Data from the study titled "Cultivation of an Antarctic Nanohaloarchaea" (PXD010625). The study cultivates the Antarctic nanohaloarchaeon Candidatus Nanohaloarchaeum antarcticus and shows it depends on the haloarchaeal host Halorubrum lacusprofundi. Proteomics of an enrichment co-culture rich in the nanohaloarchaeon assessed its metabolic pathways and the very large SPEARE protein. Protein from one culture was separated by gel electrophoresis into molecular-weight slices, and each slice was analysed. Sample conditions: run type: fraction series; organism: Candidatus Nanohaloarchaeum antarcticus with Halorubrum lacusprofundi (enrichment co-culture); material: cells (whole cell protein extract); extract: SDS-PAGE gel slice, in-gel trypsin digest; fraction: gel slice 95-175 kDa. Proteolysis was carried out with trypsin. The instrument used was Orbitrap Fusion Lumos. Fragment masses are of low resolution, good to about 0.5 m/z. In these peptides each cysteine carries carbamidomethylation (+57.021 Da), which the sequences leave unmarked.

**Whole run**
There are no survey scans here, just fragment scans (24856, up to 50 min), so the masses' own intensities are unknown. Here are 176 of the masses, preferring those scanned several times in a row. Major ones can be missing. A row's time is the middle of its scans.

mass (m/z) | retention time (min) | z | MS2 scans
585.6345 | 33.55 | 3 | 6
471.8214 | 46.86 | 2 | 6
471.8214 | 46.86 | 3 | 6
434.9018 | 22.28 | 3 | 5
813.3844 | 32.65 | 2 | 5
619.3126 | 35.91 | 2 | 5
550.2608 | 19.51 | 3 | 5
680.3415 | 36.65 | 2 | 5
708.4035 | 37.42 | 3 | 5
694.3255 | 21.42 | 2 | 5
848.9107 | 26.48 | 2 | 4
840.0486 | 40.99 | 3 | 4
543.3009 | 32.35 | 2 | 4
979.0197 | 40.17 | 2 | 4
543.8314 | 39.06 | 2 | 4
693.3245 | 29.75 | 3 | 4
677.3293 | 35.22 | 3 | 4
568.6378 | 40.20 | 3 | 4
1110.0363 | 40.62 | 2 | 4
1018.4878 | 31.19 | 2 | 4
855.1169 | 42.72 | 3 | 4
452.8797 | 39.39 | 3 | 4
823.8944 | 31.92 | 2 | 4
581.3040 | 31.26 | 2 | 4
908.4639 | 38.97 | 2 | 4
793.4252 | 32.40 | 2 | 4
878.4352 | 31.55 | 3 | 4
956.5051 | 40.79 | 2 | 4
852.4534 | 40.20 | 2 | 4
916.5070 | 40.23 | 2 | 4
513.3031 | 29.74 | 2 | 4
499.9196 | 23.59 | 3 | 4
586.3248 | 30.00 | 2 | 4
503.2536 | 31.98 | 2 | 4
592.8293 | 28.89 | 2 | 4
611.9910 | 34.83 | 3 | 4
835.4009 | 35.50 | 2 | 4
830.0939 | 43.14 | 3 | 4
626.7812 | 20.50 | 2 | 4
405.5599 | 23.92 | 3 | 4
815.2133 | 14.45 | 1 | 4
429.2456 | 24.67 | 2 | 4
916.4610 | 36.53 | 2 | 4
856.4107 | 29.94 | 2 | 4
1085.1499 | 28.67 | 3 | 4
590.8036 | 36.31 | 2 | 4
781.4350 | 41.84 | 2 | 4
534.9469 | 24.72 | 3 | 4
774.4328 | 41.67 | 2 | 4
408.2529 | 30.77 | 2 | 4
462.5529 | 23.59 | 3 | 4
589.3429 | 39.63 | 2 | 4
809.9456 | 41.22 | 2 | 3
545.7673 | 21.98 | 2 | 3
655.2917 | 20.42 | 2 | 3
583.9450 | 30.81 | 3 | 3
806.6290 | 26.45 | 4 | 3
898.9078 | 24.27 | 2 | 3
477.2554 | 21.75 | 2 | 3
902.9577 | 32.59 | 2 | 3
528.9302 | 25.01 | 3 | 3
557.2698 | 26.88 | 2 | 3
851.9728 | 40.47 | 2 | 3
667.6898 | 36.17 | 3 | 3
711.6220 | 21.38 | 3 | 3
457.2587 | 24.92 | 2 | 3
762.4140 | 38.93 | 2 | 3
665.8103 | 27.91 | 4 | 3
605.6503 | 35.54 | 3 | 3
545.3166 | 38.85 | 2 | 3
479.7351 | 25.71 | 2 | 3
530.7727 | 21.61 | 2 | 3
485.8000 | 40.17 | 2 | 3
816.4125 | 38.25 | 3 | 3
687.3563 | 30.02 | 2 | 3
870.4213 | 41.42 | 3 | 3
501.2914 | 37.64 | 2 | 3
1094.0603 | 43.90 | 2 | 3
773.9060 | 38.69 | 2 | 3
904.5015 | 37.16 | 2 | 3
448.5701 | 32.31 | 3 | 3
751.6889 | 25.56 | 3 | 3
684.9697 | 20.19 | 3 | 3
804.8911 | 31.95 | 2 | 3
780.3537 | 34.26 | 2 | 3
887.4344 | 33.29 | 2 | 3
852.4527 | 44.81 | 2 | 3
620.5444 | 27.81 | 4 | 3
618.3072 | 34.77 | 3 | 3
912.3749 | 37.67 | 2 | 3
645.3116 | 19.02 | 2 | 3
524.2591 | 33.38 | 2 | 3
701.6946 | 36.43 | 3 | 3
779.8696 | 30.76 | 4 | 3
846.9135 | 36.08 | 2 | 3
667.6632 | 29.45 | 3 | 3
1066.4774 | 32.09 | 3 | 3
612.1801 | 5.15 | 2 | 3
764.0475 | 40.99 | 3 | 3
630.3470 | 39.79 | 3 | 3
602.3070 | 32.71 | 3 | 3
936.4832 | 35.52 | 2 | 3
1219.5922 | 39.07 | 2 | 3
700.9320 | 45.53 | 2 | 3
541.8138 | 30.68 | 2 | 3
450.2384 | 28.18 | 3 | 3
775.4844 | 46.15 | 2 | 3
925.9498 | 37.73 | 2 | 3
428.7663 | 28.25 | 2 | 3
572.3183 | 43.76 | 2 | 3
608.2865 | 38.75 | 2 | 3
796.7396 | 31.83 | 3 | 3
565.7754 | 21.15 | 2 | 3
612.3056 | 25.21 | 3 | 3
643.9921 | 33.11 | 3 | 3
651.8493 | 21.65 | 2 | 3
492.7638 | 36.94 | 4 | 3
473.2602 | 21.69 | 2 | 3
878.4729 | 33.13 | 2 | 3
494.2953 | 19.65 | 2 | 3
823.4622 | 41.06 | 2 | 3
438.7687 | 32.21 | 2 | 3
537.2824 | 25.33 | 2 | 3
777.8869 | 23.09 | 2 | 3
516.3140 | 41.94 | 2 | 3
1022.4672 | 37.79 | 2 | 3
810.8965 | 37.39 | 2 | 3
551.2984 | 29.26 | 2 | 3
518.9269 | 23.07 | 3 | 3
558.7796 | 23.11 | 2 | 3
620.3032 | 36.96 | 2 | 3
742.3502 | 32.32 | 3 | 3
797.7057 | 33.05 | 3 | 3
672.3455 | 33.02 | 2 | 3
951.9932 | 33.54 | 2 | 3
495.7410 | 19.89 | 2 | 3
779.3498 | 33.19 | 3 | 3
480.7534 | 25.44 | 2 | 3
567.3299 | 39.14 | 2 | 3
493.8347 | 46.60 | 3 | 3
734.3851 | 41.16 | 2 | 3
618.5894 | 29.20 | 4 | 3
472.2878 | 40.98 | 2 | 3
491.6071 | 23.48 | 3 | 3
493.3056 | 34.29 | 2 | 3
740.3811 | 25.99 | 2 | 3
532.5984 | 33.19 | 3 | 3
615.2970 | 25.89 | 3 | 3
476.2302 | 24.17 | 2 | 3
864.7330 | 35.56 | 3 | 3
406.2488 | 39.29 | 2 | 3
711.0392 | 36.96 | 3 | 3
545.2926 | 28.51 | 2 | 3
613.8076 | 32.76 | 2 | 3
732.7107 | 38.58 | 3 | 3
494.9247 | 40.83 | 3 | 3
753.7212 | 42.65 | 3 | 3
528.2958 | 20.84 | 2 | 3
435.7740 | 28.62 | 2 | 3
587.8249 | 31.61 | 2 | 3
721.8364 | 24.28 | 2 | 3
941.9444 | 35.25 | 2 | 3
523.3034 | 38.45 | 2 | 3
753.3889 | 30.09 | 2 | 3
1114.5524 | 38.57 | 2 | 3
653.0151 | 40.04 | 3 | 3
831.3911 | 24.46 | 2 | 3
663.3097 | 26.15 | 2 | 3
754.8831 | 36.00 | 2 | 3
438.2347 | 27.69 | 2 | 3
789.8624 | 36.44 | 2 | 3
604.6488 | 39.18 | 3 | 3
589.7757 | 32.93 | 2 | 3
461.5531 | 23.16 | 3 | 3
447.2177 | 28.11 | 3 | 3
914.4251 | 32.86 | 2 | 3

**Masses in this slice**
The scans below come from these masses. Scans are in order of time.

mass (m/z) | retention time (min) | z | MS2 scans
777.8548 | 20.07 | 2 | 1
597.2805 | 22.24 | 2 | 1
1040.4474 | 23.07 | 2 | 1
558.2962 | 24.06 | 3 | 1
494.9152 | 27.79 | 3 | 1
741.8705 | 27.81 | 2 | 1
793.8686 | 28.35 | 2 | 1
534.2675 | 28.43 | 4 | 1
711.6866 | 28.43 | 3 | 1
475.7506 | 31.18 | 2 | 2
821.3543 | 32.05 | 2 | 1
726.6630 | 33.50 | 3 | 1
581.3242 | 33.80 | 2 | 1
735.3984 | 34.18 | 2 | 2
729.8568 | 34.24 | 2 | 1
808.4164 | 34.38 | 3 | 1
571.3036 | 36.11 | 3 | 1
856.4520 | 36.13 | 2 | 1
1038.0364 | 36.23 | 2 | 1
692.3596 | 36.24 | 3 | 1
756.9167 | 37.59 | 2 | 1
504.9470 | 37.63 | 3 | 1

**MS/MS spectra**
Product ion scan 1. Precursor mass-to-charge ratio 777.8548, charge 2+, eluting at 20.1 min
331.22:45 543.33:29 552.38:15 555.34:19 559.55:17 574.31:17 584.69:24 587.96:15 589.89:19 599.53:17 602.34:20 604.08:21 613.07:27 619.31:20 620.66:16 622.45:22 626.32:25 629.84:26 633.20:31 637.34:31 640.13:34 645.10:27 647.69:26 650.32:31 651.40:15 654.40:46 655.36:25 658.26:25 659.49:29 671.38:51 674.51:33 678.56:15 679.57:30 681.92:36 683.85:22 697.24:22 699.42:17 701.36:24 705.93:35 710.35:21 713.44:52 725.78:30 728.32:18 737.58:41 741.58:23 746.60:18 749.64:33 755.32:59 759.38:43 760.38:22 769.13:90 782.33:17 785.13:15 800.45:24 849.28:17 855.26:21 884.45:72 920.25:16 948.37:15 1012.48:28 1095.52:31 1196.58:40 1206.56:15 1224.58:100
Peptide: ERAGEPDEPNEPSK
Conf.: near certain, 99%
What each peak is:
331.22 → y3
543.33 → b5
574.31 → y5
671.38 → y6
713.44 → y13 2+
755.32 → b7
769.13 → p-H2O 2+
800.45 → y7
884.45 → b8
1012.48 → y9
1095.52 → b10
1206.56 → b11-H2O
1224.58 → b11

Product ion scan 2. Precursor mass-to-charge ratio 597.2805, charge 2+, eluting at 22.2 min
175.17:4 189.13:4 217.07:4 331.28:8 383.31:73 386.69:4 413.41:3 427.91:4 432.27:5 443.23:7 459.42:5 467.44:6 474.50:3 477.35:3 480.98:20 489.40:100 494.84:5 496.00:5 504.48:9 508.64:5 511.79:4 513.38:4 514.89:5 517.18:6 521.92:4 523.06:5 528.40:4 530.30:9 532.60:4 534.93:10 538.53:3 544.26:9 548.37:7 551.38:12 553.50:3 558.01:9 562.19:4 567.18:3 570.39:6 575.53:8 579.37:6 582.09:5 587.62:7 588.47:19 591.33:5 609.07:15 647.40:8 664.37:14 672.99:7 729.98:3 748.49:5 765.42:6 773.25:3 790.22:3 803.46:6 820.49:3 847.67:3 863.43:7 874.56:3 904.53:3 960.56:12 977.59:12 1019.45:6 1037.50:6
Peptide: SEPDTGFERR
Conf.: very likely, 90%
What each peak is:
175.17 → y1
189.13 → a2
217.07 → b2
331.28 → y2
383.31 → y6 2+
489.40 → y8 2+
530.30 → b5
588.47 → p-H2O 2+
647.40 → y5-NH3
664.37 → y5
748.49 → y6-NH3
765.42 → y6
960.56 → y8-NH3
977.59 → y8
1019.45 → b9

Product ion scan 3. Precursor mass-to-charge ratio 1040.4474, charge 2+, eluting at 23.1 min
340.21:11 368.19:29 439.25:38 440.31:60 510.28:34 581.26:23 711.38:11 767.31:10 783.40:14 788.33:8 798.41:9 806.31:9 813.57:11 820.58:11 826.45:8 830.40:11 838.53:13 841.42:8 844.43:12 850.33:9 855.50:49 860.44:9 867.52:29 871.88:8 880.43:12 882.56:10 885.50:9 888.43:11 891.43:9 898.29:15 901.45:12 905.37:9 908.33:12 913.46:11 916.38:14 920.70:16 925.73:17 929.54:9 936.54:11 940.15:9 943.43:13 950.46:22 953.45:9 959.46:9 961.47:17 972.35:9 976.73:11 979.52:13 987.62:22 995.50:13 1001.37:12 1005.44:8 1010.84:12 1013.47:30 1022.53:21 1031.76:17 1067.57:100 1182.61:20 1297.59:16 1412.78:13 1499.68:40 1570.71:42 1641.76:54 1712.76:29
Peptide: (ac)-STHAAASDDDPDGSAAEPPAR
Conf.: near certain, 99%
What each peak is:
340.21 → a3
368.19 → b3
439.25 → b4
440.31 → y4
510.28 → b5
581.26 → b6
711.38 → y7
783.40 → b8
798.41 → y8
838.53 → y9-NH3
855.50 → y9
880.43 → b9-H2O
898.29 → b9
925.73 → y19 2+
953.45 → y10-NH3 or b20 2+
995.50 → b10-H2O
1013.47 → b10
1031.76 → p-H2O 2+
1067.57 → y11
1182.61 → y12
1297.59 → y13
1412.78 → y14
1499.68 → y15
1570.71 → y16
1641.76 → y17
1712.76 → y18

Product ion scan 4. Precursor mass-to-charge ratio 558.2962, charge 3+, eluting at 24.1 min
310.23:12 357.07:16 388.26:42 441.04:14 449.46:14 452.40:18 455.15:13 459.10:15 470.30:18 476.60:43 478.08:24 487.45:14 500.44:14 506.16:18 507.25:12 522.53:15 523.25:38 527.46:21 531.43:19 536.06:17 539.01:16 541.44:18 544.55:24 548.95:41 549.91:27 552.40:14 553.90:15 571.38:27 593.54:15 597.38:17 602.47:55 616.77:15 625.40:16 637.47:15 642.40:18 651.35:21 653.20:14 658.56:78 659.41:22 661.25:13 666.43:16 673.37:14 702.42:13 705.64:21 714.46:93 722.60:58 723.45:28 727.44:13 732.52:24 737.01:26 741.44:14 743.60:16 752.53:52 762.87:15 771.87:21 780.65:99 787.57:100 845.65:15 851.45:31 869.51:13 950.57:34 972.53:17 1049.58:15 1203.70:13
Peptide: LDQLDDQIAEKKEK
Conf.: near certain, 99%
What each peak is:
357.07 → b3
470.30 → b4
487.45 → y8 2+
552.40 → p-H2O 3+
571.38 → b10 2+
602.47 → y10 2+
658.56 → y11 2+
661.25 → y5
722.60 → y12 2+
732.52 → y6
780.65 → y13 2+
845.65 → y7
1203.70 → y10

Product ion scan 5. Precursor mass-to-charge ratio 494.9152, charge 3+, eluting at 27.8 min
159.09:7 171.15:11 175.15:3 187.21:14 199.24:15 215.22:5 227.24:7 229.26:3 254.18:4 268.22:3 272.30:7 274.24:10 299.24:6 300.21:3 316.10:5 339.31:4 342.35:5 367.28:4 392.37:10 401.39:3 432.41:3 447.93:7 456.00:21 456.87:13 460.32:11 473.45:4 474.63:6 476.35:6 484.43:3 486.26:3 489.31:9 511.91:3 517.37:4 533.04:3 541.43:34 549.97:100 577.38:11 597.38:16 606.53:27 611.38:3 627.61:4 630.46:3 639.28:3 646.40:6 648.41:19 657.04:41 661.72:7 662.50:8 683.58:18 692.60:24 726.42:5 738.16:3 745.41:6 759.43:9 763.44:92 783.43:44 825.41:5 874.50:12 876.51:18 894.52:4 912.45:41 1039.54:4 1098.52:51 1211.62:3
Peptide: VATIWEGEHGEVR
Conf.: near certain, 99%
What each peak is:
159.09 → imm(W)
171.15 → b2
175.15 → y1
254.18 → b3-H2O
272.30 → b3
274.24 → y2
367.28 → b4-H2O
392.37 → y7 2+
460.32 → y4
489.31 → p-H2O 3+
549.97 → y9 2+
597.38 → y5
606.53 → y10 2+
657.04 → y11 2+
683.58 → y12-H2O 2+
692.60 → y12 2+
726.42 → y6
783.43 → y7
912.45 → y8
1098.52 → y9
1211.62 → y10

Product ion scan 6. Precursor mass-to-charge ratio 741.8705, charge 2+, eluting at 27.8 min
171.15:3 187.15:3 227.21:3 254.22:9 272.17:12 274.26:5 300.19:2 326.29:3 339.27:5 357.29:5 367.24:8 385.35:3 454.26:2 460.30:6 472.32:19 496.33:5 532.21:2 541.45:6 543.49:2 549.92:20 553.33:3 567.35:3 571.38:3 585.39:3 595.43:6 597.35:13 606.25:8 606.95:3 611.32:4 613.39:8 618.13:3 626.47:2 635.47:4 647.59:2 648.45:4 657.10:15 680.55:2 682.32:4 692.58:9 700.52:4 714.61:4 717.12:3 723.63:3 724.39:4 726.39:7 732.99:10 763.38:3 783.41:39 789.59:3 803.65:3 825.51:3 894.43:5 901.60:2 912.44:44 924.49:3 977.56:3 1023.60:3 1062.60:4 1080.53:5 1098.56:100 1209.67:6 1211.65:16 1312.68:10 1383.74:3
Same neutral mass as scan 5, in a different charge state and at about the same time. The peaks in common include that scan's y6, y7, y8, y9, y9 2+, y10, y11 2+ and y12 2+.
Peptide: VATIWEGEHGEVR
Conf.: near certain, 99%
What each peak is:
171.15 → b2
254.22 → b3-H2O
272.17 → b3
274.26 → y2
357.29 → a4
367.24 → b4-H2O
460.30 → y4
543.49 → a5
549.92 → y9 2+
553.33 → b5-H2O
571.38 → b5
597.35 → y5
657.10 → y11 2+
682.32 → b6-H2O
692.58 → y12 2+
700.52 → b6
726.39 → y6
732.99 → p-H2O 2+
783.41 → y7
894.43 → y8-H2O
912.44 → y8
1023.60 → b9
1062.60 → b10-H2O
1098.56 → y9
1209.67 → b11
1211.65 → y10
1312.68 → y11
1383.74 → y12

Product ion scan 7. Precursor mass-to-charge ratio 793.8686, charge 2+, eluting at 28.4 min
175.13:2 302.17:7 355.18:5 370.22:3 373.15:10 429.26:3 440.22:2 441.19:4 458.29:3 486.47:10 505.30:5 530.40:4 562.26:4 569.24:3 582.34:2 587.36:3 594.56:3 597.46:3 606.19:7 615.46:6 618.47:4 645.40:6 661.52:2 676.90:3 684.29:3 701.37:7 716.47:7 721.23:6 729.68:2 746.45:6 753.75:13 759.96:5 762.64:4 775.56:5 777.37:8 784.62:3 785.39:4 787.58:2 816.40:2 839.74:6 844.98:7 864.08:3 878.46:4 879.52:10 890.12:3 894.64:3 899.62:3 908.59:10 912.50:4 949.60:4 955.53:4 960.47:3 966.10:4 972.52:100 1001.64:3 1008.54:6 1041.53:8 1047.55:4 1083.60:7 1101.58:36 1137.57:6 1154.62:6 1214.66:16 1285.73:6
Peptide: DGEALEPEQLSGGER
Conf.: near certain, 99%
What each peak is:
175.13 → y1
302.17 → b3
355.18 → b4-H2O
373.15 → b4
458.29 → a5
486.47 → b5
505.30 → y5
587.36 → a6
597.46 → b6-H2O
615.46 → b6
618.47 → y6
746.45 → y7
955.53 → y9-NH3
972.52 → y9
1083.60 → y10-H2O
1101.58 → y10
1214.66 → y11
1285.73 → y12

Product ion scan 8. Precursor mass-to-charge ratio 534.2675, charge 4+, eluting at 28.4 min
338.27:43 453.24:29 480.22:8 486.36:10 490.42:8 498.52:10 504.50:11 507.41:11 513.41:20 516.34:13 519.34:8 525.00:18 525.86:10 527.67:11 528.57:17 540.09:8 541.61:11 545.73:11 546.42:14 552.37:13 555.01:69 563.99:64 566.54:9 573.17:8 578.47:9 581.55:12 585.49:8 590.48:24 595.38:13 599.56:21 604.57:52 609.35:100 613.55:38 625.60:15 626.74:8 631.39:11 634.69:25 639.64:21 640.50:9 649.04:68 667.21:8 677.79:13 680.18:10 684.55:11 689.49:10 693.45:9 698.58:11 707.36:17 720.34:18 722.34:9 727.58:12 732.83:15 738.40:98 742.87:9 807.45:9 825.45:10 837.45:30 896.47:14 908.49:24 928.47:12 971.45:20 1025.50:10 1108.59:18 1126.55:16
Peptide: EKHTETVAETVAVEGVDYR via the M+1 peak
Conf.: near certain, 99%
What each peak is:
338.27 → y2
453.24 → y3
504.50 → y9 2+ or b9-H2O 2+
513.41 → b9 2+
552.37 → y4
555.01 → y10 2+
563.99 → b10 2+
604.57 → b11-H2O 2+
609.35 → y5
613.55 → b11 2+
649.04 → b12 2+
698.58 → b13 2+
720.34 → y6-H2O
738.40 → y6
807.45 → b7-H2O
825.45 → b7
837.45 → y7
896.47 → b8
908.49 → y8
1025.50 → b9
1108.59 → y10
1126.55 → b10

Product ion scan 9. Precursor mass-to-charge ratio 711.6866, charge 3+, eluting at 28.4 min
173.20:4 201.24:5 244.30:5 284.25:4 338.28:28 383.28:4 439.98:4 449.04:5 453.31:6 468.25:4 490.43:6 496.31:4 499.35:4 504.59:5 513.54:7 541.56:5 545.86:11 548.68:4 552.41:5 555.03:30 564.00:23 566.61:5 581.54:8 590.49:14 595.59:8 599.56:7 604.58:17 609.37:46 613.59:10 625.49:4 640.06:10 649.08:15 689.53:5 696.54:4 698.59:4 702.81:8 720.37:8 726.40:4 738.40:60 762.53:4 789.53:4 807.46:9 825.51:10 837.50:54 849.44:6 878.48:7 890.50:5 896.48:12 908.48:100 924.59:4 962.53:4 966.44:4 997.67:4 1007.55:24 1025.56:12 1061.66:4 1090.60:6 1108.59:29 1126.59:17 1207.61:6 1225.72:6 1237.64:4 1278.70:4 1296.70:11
Peptide: EKHTETVAETVAVEGVDYR
Conf.: near certain, 99%
What each peak is:
338.28 → y2
453.31 → y3
496.31 → b4
513.54 → b9 2+
545.86 → y10-H2O 2+
552.41 → y4
555.03 → y10 2+
564.00 → b10 2+
604.58 → b11-H2O 2+
609.37 → y5
613.59 → b11 2+
625.49 → b5
640.06 → b12-H2O 2+
649.08 → b12 2+
698.59 → b13 2+
720.37 → y6-H2O
726.40 → b6
738.40 → y6
807.46 → b7-H2O
825.51 → b7
837.50 → y7
878.48 → b8-H2O
890.50 → y8-H2O
896.48 → b8
908.48 → y8
1007.55 → y9
1025.56 → b9
1090.60 → y10-H2O
1108.59 → y10
1126.59 → b10
1207.61 → b11-H2O
1225.72 → b11
1237.64 → y11
1278.70 → b12-H2O
1296.70 → b12

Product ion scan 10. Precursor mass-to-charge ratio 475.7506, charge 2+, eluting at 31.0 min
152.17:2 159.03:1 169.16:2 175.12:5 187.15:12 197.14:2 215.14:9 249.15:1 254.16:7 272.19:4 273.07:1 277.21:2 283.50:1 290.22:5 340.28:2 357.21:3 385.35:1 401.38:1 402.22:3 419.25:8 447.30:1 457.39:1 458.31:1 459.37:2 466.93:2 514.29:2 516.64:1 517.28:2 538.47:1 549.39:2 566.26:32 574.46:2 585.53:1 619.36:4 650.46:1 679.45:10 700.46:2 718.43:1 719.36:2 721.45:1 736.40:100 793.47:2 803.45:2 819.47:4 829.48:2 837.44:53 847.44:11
Peptide: LTGLFEDR
Conf.: near certain, 99%
What each peak is:
175.12 → y1
187.15 → a2
197.14 → b2-H2O
215.14 → b2
254.16 → b3-H2O
290.22 → y2
357.21 → a4
402.22 → y3-NH3
419.25 → y3
466.93 → p-H2O 2+
514.29 → b5-H2O
566.26 → y4
679.45 → y5
736.40 → y6
819.47 → y7-H2O
837.44 → y7

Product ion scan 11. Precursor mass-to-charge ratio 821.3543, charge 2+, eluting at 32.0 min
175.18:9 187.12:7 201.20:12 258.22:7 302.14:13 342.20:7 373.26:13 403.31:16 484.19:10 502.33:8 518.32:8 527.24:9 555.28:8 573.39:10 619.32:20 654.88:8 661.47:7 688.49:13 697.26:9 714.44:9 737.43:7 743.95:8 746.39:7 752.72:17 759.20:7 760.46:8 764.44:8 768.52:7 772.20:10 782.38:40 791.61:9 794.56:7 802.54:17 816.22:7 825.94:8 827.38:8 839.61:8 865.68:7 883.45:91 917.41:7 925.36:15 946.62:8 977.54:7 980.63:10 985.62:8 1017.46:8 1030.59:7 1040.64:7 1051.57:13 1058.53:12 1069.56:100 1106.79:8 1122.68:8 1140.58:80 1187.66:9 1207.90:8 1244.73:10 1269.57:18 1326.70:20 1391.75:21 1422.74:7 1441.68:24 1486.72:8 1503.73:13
Peptide: AEDGEAWTYTDLDR
Conf.: near certain, 99%
What each peak is:
175.18 → y1
201.20 → b2
373.26 → b4
403.31 → y3
484.19 → b5-H2O
502.33 → b5
518.32 → y4
555.28 → b6-H2O
573.39 → b6
619.32 → y5
654.88 → y11-H2O 2+
759.20 → b7
764.44 → y6-H2O
782.38 → y6
883.45 → y7
1051.57 → y8-H2O
1069.56 → y8
1140.58 → y9
1269.57 → y10
1326.70 → y11
1441.68 → y12

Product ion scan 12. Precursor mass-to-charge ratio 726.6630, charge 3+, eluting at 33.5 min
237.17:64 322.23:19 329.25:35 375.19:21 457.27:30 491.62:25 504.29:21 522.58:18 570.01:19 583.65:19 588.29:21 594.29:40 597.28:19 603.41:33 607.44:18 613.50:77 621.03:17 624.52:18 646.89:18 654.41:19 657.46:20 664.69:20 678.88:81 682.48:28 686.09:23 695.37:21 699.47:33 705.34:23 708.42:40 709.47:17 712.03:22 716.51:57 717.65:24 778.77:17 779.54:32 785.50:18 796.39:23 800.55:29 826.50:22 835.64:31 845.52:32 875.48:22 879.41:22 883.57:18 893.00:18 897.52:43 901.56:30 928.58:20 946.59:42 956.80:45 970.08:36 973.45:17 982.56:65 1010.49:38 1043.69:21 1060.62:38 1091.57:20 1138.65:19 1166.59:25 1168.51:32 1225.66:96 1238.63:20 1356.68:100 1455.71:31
Peptide: TYGADLTVMGWGEDSHGAPGR via the M+1 peak
Conf.: near certain, 99%
What each peak is:
237.17 → a2
322.23 → b3
329.25 → y3
375.19 → b4-H2O
457.27 → y5
491.62 → y10 2+
594.29 → y6
603.41 → b6-H2O
613.50 → y12 2+
678.88 → y13 2+
682.48 → b13-H2O 2+
778.77 → y15 2+
796.39 → y8
826.50 → y16-H2O 2+
835.64 → y16 2+
893.00 → y17 2+
928.58 → y18 2+
956.80 → y19 2+
973.45 → b19 2+
982.56 → y10
1168.51 → y11
1225.66 → y12
1356.68 → y13
1455.71 → y14

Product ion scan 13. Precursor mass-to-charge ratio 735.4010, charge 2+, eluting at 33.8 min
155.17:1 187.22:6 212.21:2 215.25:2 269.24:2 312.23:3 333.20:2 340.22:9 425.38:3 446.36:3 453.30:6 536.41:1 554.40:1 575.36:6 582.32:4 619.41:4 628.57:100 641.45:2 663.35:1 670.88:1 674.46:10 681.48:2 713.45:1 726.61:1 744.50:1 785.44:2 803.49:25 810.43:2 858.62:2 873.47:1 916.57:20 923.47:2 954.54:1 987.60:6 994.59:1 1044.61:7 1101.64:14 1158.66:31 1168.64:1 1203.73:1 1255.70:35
Peptide: TLPGGGAIEVELASR
Conf.: near certain, 99%
What each peak is:
187.22 → a2
215.25 → b2
312.23 → b3
333.20 → y3
446.36 → y4
575.36 → y5
619.41 → y13-H2O 2+
628.57 → y13 2+
674.46 → y6
785.44 → y7-H2O
803.49 → y7
916.57 → y8
987.60 → y9
1044.61 → y10
1101.64 → y11
1158.66 → y12
1255.70 → y13

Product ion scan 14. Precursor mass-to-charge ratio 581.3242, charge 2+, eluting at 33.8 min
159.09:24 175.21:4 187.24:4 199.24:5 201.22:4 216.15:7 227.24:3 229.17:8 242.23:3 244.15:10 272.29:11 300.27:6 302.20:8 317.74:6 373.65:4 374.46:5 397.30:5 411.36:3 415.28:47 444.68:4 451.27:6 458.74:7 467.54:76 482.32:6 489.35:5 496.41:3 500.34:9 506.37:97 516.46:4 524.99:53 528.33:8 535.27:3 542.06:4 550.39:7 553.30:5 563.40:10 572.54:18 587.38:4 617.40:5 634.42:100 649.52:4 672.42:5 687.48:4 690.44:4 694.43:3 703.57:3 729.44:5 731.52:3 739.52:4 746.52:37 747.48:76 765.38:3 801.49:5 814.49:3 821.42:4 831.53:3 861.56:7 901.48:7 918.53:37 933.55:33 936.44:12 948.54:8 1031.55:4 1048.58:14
Peptide: LDWIKPFSR
Conf.: near certain, 99%
What each peak is:
159.09 → imm(W)
175.21 → y1
201.22 → a2
229.17 → b2
244.15 → y2-H2O
317.74 → y5 2+
397.30 → b3-H2O
415.28 → b3
467.54 → y7 2+
489.35 → y4-NH3
500.34 → a4
506.37 → y4
524.99 → y8 2+
528.33 → b4
572.54 → p-H2O 2+
617.40 → y5-NH3
634.42 → y5
729.44 → y6-H2O
747.48 → y6
933.55 → y7
1031.55 → y8-NH3
1048.58 → y8

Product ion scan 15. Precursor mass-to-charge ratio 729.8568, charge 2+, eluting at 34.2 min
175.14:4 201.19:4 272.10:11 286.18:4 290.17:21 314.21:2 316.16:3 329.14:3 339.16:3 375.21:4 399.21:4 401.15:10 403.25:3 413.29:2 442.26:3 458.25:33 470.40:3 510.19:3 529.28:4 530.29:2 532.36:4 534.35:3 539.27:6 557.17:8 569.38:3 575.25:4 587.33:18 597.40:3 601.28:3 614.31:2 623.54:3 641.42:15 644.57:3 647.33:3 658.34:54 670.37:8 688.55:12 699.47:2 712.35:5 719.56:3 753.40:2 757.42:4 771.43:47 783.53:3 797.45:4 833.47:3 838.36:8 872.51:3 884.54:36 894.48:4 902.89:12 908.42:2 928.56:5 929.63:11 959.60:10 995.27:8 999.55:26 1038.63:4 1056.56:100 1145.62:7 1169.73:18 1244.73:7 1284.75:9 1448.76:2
Peptide: SSDLGDLLAEGPER
Conf.: near certain, 99%
What each peak is:
272.10 → b3-H2O
286.18 → y2-H2O
290.17 → b3
375.21 → a4
401.15 → y3
403.25 → b4
442.26 → b5-H2O
458.25 → y4
557.17 → b6-H2O
569.38 → y5-H2O
575.25 → b6
587.33 → y5
641.42 → y6-NH3
658.34 → y6
670.37 → b7-H2O
688.55 → b7
753.40 → y7-H2O
771.43 → y7
783.53 → b8-H2O
872.51 → b9
884.54 → y8
999.55 → y9
1038.63 → y10-H2O
1056.56 → y10
1169.73 → y11
1284.75 → y12

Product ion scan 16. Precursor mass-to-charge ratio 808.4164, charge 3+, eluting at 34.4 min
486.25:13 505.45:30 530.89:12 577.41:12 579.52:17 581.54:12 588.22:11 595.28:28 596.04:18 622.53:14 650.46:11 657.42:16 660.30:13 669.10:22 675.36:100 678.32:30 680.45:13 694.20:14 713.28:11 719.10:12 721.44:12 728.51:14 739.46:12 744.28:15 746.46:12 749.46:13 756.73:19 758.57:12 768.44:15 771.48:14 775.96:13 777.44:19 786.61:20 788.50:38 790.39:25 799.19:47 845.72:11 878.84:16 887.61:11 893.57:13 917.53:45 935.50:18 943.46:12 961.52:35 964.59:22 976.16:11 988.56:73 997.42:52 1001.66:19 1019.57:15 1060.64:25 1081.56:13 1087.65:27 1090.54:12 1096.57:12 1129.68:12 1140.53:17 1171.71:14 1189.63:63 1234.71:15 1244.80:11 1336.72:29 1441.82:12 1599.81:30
Peptide: VADYKTPGEVEFVAELPTTATGK
Conf.: very likely, 90%
What each peak is:
530.89 → b10 2+
577.41 → b5
595.28 → b11 2+
657.42 → y7-H2O
669.10 → b12 2+
675.36 → y7
678.32 → b6
771.48 → y8-NH3
788.50 → y8
917.53 → y9
943.46 → b9-H2O
961.52 → b9
988.56 → y10
1087.65 → y11
1189.63 → b11
1234.71 → y12
1336.72 → b12

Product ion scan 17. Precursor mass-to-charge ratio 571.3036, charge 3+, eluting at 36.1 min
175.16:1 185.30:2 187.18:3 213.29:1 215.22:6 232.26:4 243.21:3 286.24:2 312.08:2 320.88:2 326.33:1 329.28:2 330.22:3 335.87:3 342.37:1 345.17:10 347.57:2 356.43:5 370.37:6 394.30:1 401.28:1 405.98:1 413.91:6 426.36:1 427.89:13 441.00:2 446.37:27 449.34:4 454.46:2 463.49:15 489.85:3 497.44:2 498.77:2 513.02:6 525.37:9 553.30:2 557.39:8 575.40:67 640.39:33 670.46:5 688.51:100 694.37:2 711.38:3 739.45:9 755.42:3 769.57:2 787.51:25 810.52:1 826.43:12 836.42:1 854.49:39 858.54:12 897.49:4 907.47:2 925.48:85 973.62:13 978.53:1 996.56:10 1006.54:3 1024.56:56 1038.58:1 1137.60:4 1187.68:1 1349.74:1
Peptide: GRDPVDVDAVIETIGR
Conf.: near certain, 99%
What each peak is:
175.16 → y1
215.22 → y2-NH3
232.26 → y2
320.88 → b6 2+
329.28 → b3
345.17 → y3
370.37 → b7 2+
427.89 → b8 2+
446.37 → y4
454.46 → b9-H2O 2+
463.49 → b9 2+
513.02 → b10 2+
525.37 → b5
557.39 → y5-H2O
575.40 → y5
640.39 → b6
670.46 → y6-H2O
688.51 → y6
739.45 → b7
787.51 → y7
854.49 → b8
858.54 → y8
907.47 → b9-H2O
925.48 → b9
973.62 → y9
996.56 → a10
1006.54 → b10-H2O
1024.56 → b10
1137.60 → b11
1187.68 → y11

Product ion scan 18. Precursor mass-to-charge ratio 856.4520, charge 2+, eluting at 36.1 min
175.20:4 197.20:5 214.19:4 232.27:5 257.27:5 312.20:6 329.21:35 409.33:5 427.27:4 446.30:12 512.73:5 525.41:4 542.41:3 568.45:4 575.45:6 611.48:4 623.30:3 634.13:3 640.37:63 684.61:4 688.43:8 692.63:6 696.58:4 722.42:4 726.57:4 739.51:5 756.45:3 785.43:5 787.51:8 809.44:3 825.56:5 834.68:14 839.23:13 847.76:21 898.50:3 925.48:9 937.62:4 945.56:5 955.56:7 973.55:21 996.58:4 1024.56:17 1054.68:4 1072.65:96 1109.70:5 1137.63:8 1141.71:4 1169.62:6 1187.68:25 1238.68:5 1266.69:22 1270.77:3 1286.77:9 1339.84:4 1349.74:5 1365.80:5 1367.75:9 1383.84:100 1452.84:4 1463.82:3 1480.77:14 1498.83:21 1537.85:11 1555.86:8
The same neutral mass as scan 17, at another charge and at about the same time. Recurring here: scan 17's y1, y2, y4, y5, y6, y7, y9 and y11.
Peptide: GRDPVDVDAVIETIGR
Conf.: near certain, 99%
What each peak is:
175.20 → y1
197.20 → b2-NH3
232.27 → y2
312.20 → b3-NH3
329.21 → b3
409.33 → b4-NH3
446.30 → y4
525.41 → b5
575.45 → y5
623.30 → b6-NH3
640.37 → b6
688.43 → y6
692.63 → y13 2+
722.42 → b7-NH3
739.51 → b7
787.51 → y7
847.76 → p-H2O 2+
925.48 → b9
955.56 → y9-H2O
973.55 → y9
996.58 → a10
1024.56 → b10
1054.68 → y10-H2O
1072.65 → y10
1109.70 → a11
1137.63 → b11
1169.62 → y11-H2O
1187.68 → y11
1238.68 → a12
1266.69 → b12
1286.77 → y12
1349.74 → b13-H2O
1365.80 → y13-H2O
1367.75 → b13
1383.84 → y13
1452.84 → a14
1463.82 → b14-NH3
1480.77 → b14
1498.83 → y14
1537.85 → b15

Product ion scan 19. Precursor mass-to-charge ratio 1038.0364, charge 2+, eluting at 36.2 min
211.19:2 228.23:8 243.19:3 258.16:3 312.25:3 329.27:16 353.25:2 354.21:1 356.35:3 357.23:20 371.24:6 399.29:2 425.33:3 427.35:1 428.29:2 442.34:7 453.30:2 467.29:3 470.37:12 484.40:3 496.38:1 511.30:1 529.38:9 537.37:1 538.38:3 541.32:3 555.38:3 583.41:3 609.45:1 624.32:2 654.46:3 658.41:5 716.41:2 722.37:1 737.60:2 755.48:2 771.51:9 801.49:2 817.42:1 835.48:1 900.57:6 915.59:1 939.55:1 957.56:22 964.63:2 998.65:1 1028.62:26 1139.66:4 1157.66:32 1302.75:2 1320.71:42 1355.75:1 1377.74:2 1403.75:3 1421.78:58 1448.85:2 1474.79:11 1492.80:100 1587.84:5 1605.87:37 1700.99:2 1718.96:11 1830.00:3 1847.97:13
Peptide: VQELIATYEAGELESLPGR
Conf.: near certain, 99%
What each peak is:
211.19 → b2-NH3
228.23 → b2
312.25 → y3-NH3
329.27 → y3 or a3
357.23 → b3
425.33 → y4-NH3
453.30 → b4-NH3
470.37 → b4
529.38 → y5
555.38 → a5
583.41 → b5
654.46 → b6
658.41 → y6
737.60 → b7-H2O
755.48 → b7
771.51 → y7
939.55 → y9-H2O
957.56 → y9
1028.62 → y10
1139.66 → y11-H2O
1157.66 → y11
1302.75 → y12-H2O
1320.71 → y12
1403.75 → y13-H2O
1421.78 → y13
1474.79 → y14-H2O
1492.80 → y14
1587.84 → y15-H2O
1605.87 → y15
1700.99 → y16-H2O
1718.96 → y16
1830.00 → y17-H2O
1847.97 → y17

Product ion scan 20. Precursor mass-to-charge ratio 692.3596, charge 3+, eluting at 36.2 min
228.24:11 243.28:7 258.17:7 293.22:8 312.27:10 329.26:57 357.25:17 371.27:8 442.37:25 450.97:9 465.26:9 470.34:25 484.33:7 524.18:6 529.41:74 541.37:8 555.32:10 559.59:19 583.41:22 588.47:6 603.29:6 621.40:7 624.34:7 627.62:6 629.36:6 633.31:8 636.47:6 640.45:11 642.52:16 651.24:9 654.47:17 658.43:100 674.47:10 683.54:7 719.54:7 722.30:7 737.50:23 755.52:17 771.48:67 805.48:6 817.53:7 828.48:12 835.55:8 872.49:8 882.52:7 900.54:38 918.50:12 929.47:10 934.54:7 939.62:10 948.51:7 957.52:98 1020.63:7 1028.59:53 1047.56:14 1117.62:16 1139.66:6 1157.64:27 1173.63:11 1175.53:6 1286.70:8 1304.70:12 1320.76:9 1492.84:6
Same neutral mass as scan 19, at another charge and at about the same time. Recurring here: that scan's y5, y6, y7, y9, y10, y11, y12 and y14.
Peptide: VQELIATYEAGELESLPGR
Conf.: near certain, 99%
What each peak is:
228.24 → b2
312.27 → y3-NH3
329.26 → y3
357.25 → b3
442.37 → y4
450.97 → y8 2+
470.34 → b4
529.41 → y5
583.41 → b5
588.47 → b11 2+
636.47 → b6-H2O
640.45 → y6-H2O
654.47 → b6
658.43 → y6
737.50 → b7-H2O
755.52 → b7
771.48 → y7
817.53 → b15 2+
882.52 → y8-H2O
900.54 → y8
918.50 → b8
957.52 → y9
1028.59 → y10
1047.56 → b9
1139.66 → y11-H2O
1157.64 → y11
1175.53 → b11
1286.70 → b12-H2O
1304.70 → b12
1320.76 → y12
1492.84 → y14

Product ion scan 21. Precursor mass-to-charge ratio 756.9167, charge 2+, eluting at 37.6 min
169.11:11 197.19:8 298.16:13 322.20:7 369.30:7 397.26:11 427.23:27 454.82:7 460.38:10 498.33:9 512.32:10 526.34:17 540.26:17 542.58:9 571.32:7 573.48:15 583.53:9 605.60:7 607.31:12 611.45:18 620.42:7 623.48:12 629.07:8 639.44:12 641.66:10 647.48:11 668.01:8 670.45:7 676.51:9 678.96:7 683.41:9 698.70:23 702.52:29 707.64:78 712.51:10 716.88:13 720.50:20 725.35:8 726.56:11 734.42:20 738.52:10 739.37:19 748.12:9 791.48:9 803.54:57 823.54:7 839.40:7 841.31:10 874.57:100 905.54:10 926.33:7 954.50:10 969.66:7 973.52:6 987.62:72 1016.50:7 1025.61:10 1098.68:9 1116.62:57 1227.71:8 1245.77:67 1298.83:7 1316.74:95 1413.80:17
Peptide: VPAEELATELTALR
Conf.: near certain, 99%
What each peak is:
169.11 → a2
197.19 → b2
369.30 → a4
397.26 → b4
460.38 → y4
498.33 → a5
526.34 → b5
573.48 → y5
611.45 → a6
623.48 → y11 2+
639.44 → b6
702.52 → y6
707.64 → y13 2+
748.12 → p-H2O 2+
803.54 → y7
874.57 → y8
969.66 → y9-H2O
987.62 → y9
1025.61 → a10
1098.68 → y10-H2O
1116.62 → y10
1227.71 → y11-H2O
1245.77 → y11
1298.83 → y12-H2O
1316.74 → y12
1413.80 → y13

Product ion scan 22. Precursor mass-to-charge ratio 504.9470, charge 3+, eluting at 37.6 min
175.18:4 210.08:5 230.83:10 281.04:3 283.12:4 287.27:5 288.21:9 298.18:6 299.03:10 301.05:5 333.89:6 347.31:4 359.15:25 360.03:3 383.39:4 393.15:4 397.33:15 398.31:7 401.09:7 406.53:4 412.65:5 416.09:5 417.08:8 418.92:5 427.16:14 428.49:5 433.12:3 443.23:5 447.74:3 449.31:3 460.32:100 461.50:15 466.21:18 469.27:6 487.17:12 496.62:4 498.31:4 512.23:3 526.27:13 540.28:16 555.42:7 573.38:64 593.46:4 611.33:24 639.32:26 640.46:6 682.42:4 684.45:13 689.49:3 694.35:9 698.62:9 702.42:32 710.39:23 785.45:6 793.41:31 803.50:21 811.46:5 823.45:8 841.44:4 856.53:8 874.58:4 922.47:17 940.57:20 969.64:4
The same neutral mass as scan 21, in a different charge state and at about the same time. Shared peaks include scan 21's b5, b6, y4, y5, y6, y7 and y8.
Peptide: VPAEELATELTALR
Conf.: near certain, 99%
What each peak is:
175.18 → y1
230.83 → y4 2+
288.21 → y2
359.15 → y3
360.03 → y3 iso1
397.33 → b8-H2O 2+ or b4
443.23 → y4-NH3
460.32 → y4
461.50 → y4 iso1
526.27 → b5
555.42 → y5-H2O
573.38 → y5
611.33 → a6
639.32 → b6
640.46 → b6 iso1
684.45 → y6-H2O
698.62 → y13-H2O 2+
702.42 → y6
710.39 → b7
785.45 → y7-H2O
793.41 → b8-H2O
803.50 → y7
811.46 → b8
856.53 → y8-H2O
874.58 → y8
922.47 → b9-H2O
940.57 → b9

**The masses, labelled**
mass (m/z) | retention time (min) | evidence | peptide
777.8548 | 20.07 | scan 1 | ERAGEPDEPNEPSK
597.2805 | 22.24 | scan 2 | SEPDTGFERR
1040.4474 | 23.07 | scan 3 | (ac)-STHAAASDDDPDGSAAEPPAR
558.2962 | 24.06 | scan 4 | LDQLDDQIAEKKEK
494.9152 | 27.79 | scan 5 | VATIWEGEHGEVR
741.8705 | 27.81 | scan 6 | VATIWEGEHGEVR
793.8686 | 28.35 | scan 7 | DGEALEPEQLSGGER
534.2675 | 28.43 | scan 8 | EKHTETVAETVAVEGVDYR via the M+1 peak
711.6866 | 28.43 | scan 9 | EKHTETVAETVAVEGVDYR
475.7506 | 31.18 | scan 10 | LTGLFEDR
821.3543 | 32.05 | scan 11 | AEDGEAWTYTDLDR
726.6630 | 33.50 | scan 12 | TYGADLTVMGWGEDSHGAPGR via the M+1 peak
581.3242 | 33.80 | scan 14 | LDWIKPFSR
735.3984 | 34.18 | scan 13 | TLPGGGAIEVELASR
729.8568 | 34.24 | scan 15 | SSDLGDLLAEGPER
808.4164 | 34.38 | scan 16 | VADYKTPGEVEFVAELPTTATGK
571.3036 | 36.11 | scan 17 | GRDPVDVDAVIETIGR
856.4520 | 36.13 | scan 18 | GRDPVDVDAVIETIGR
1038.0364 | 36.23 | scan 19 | VQELIATYEAGELESLPGR
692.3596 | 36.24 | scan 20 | VQELIATYEAGELESLPGR
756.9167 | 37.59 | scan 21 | VPAEELATELTALR
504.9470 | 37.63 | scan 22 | VPAEELATELTALR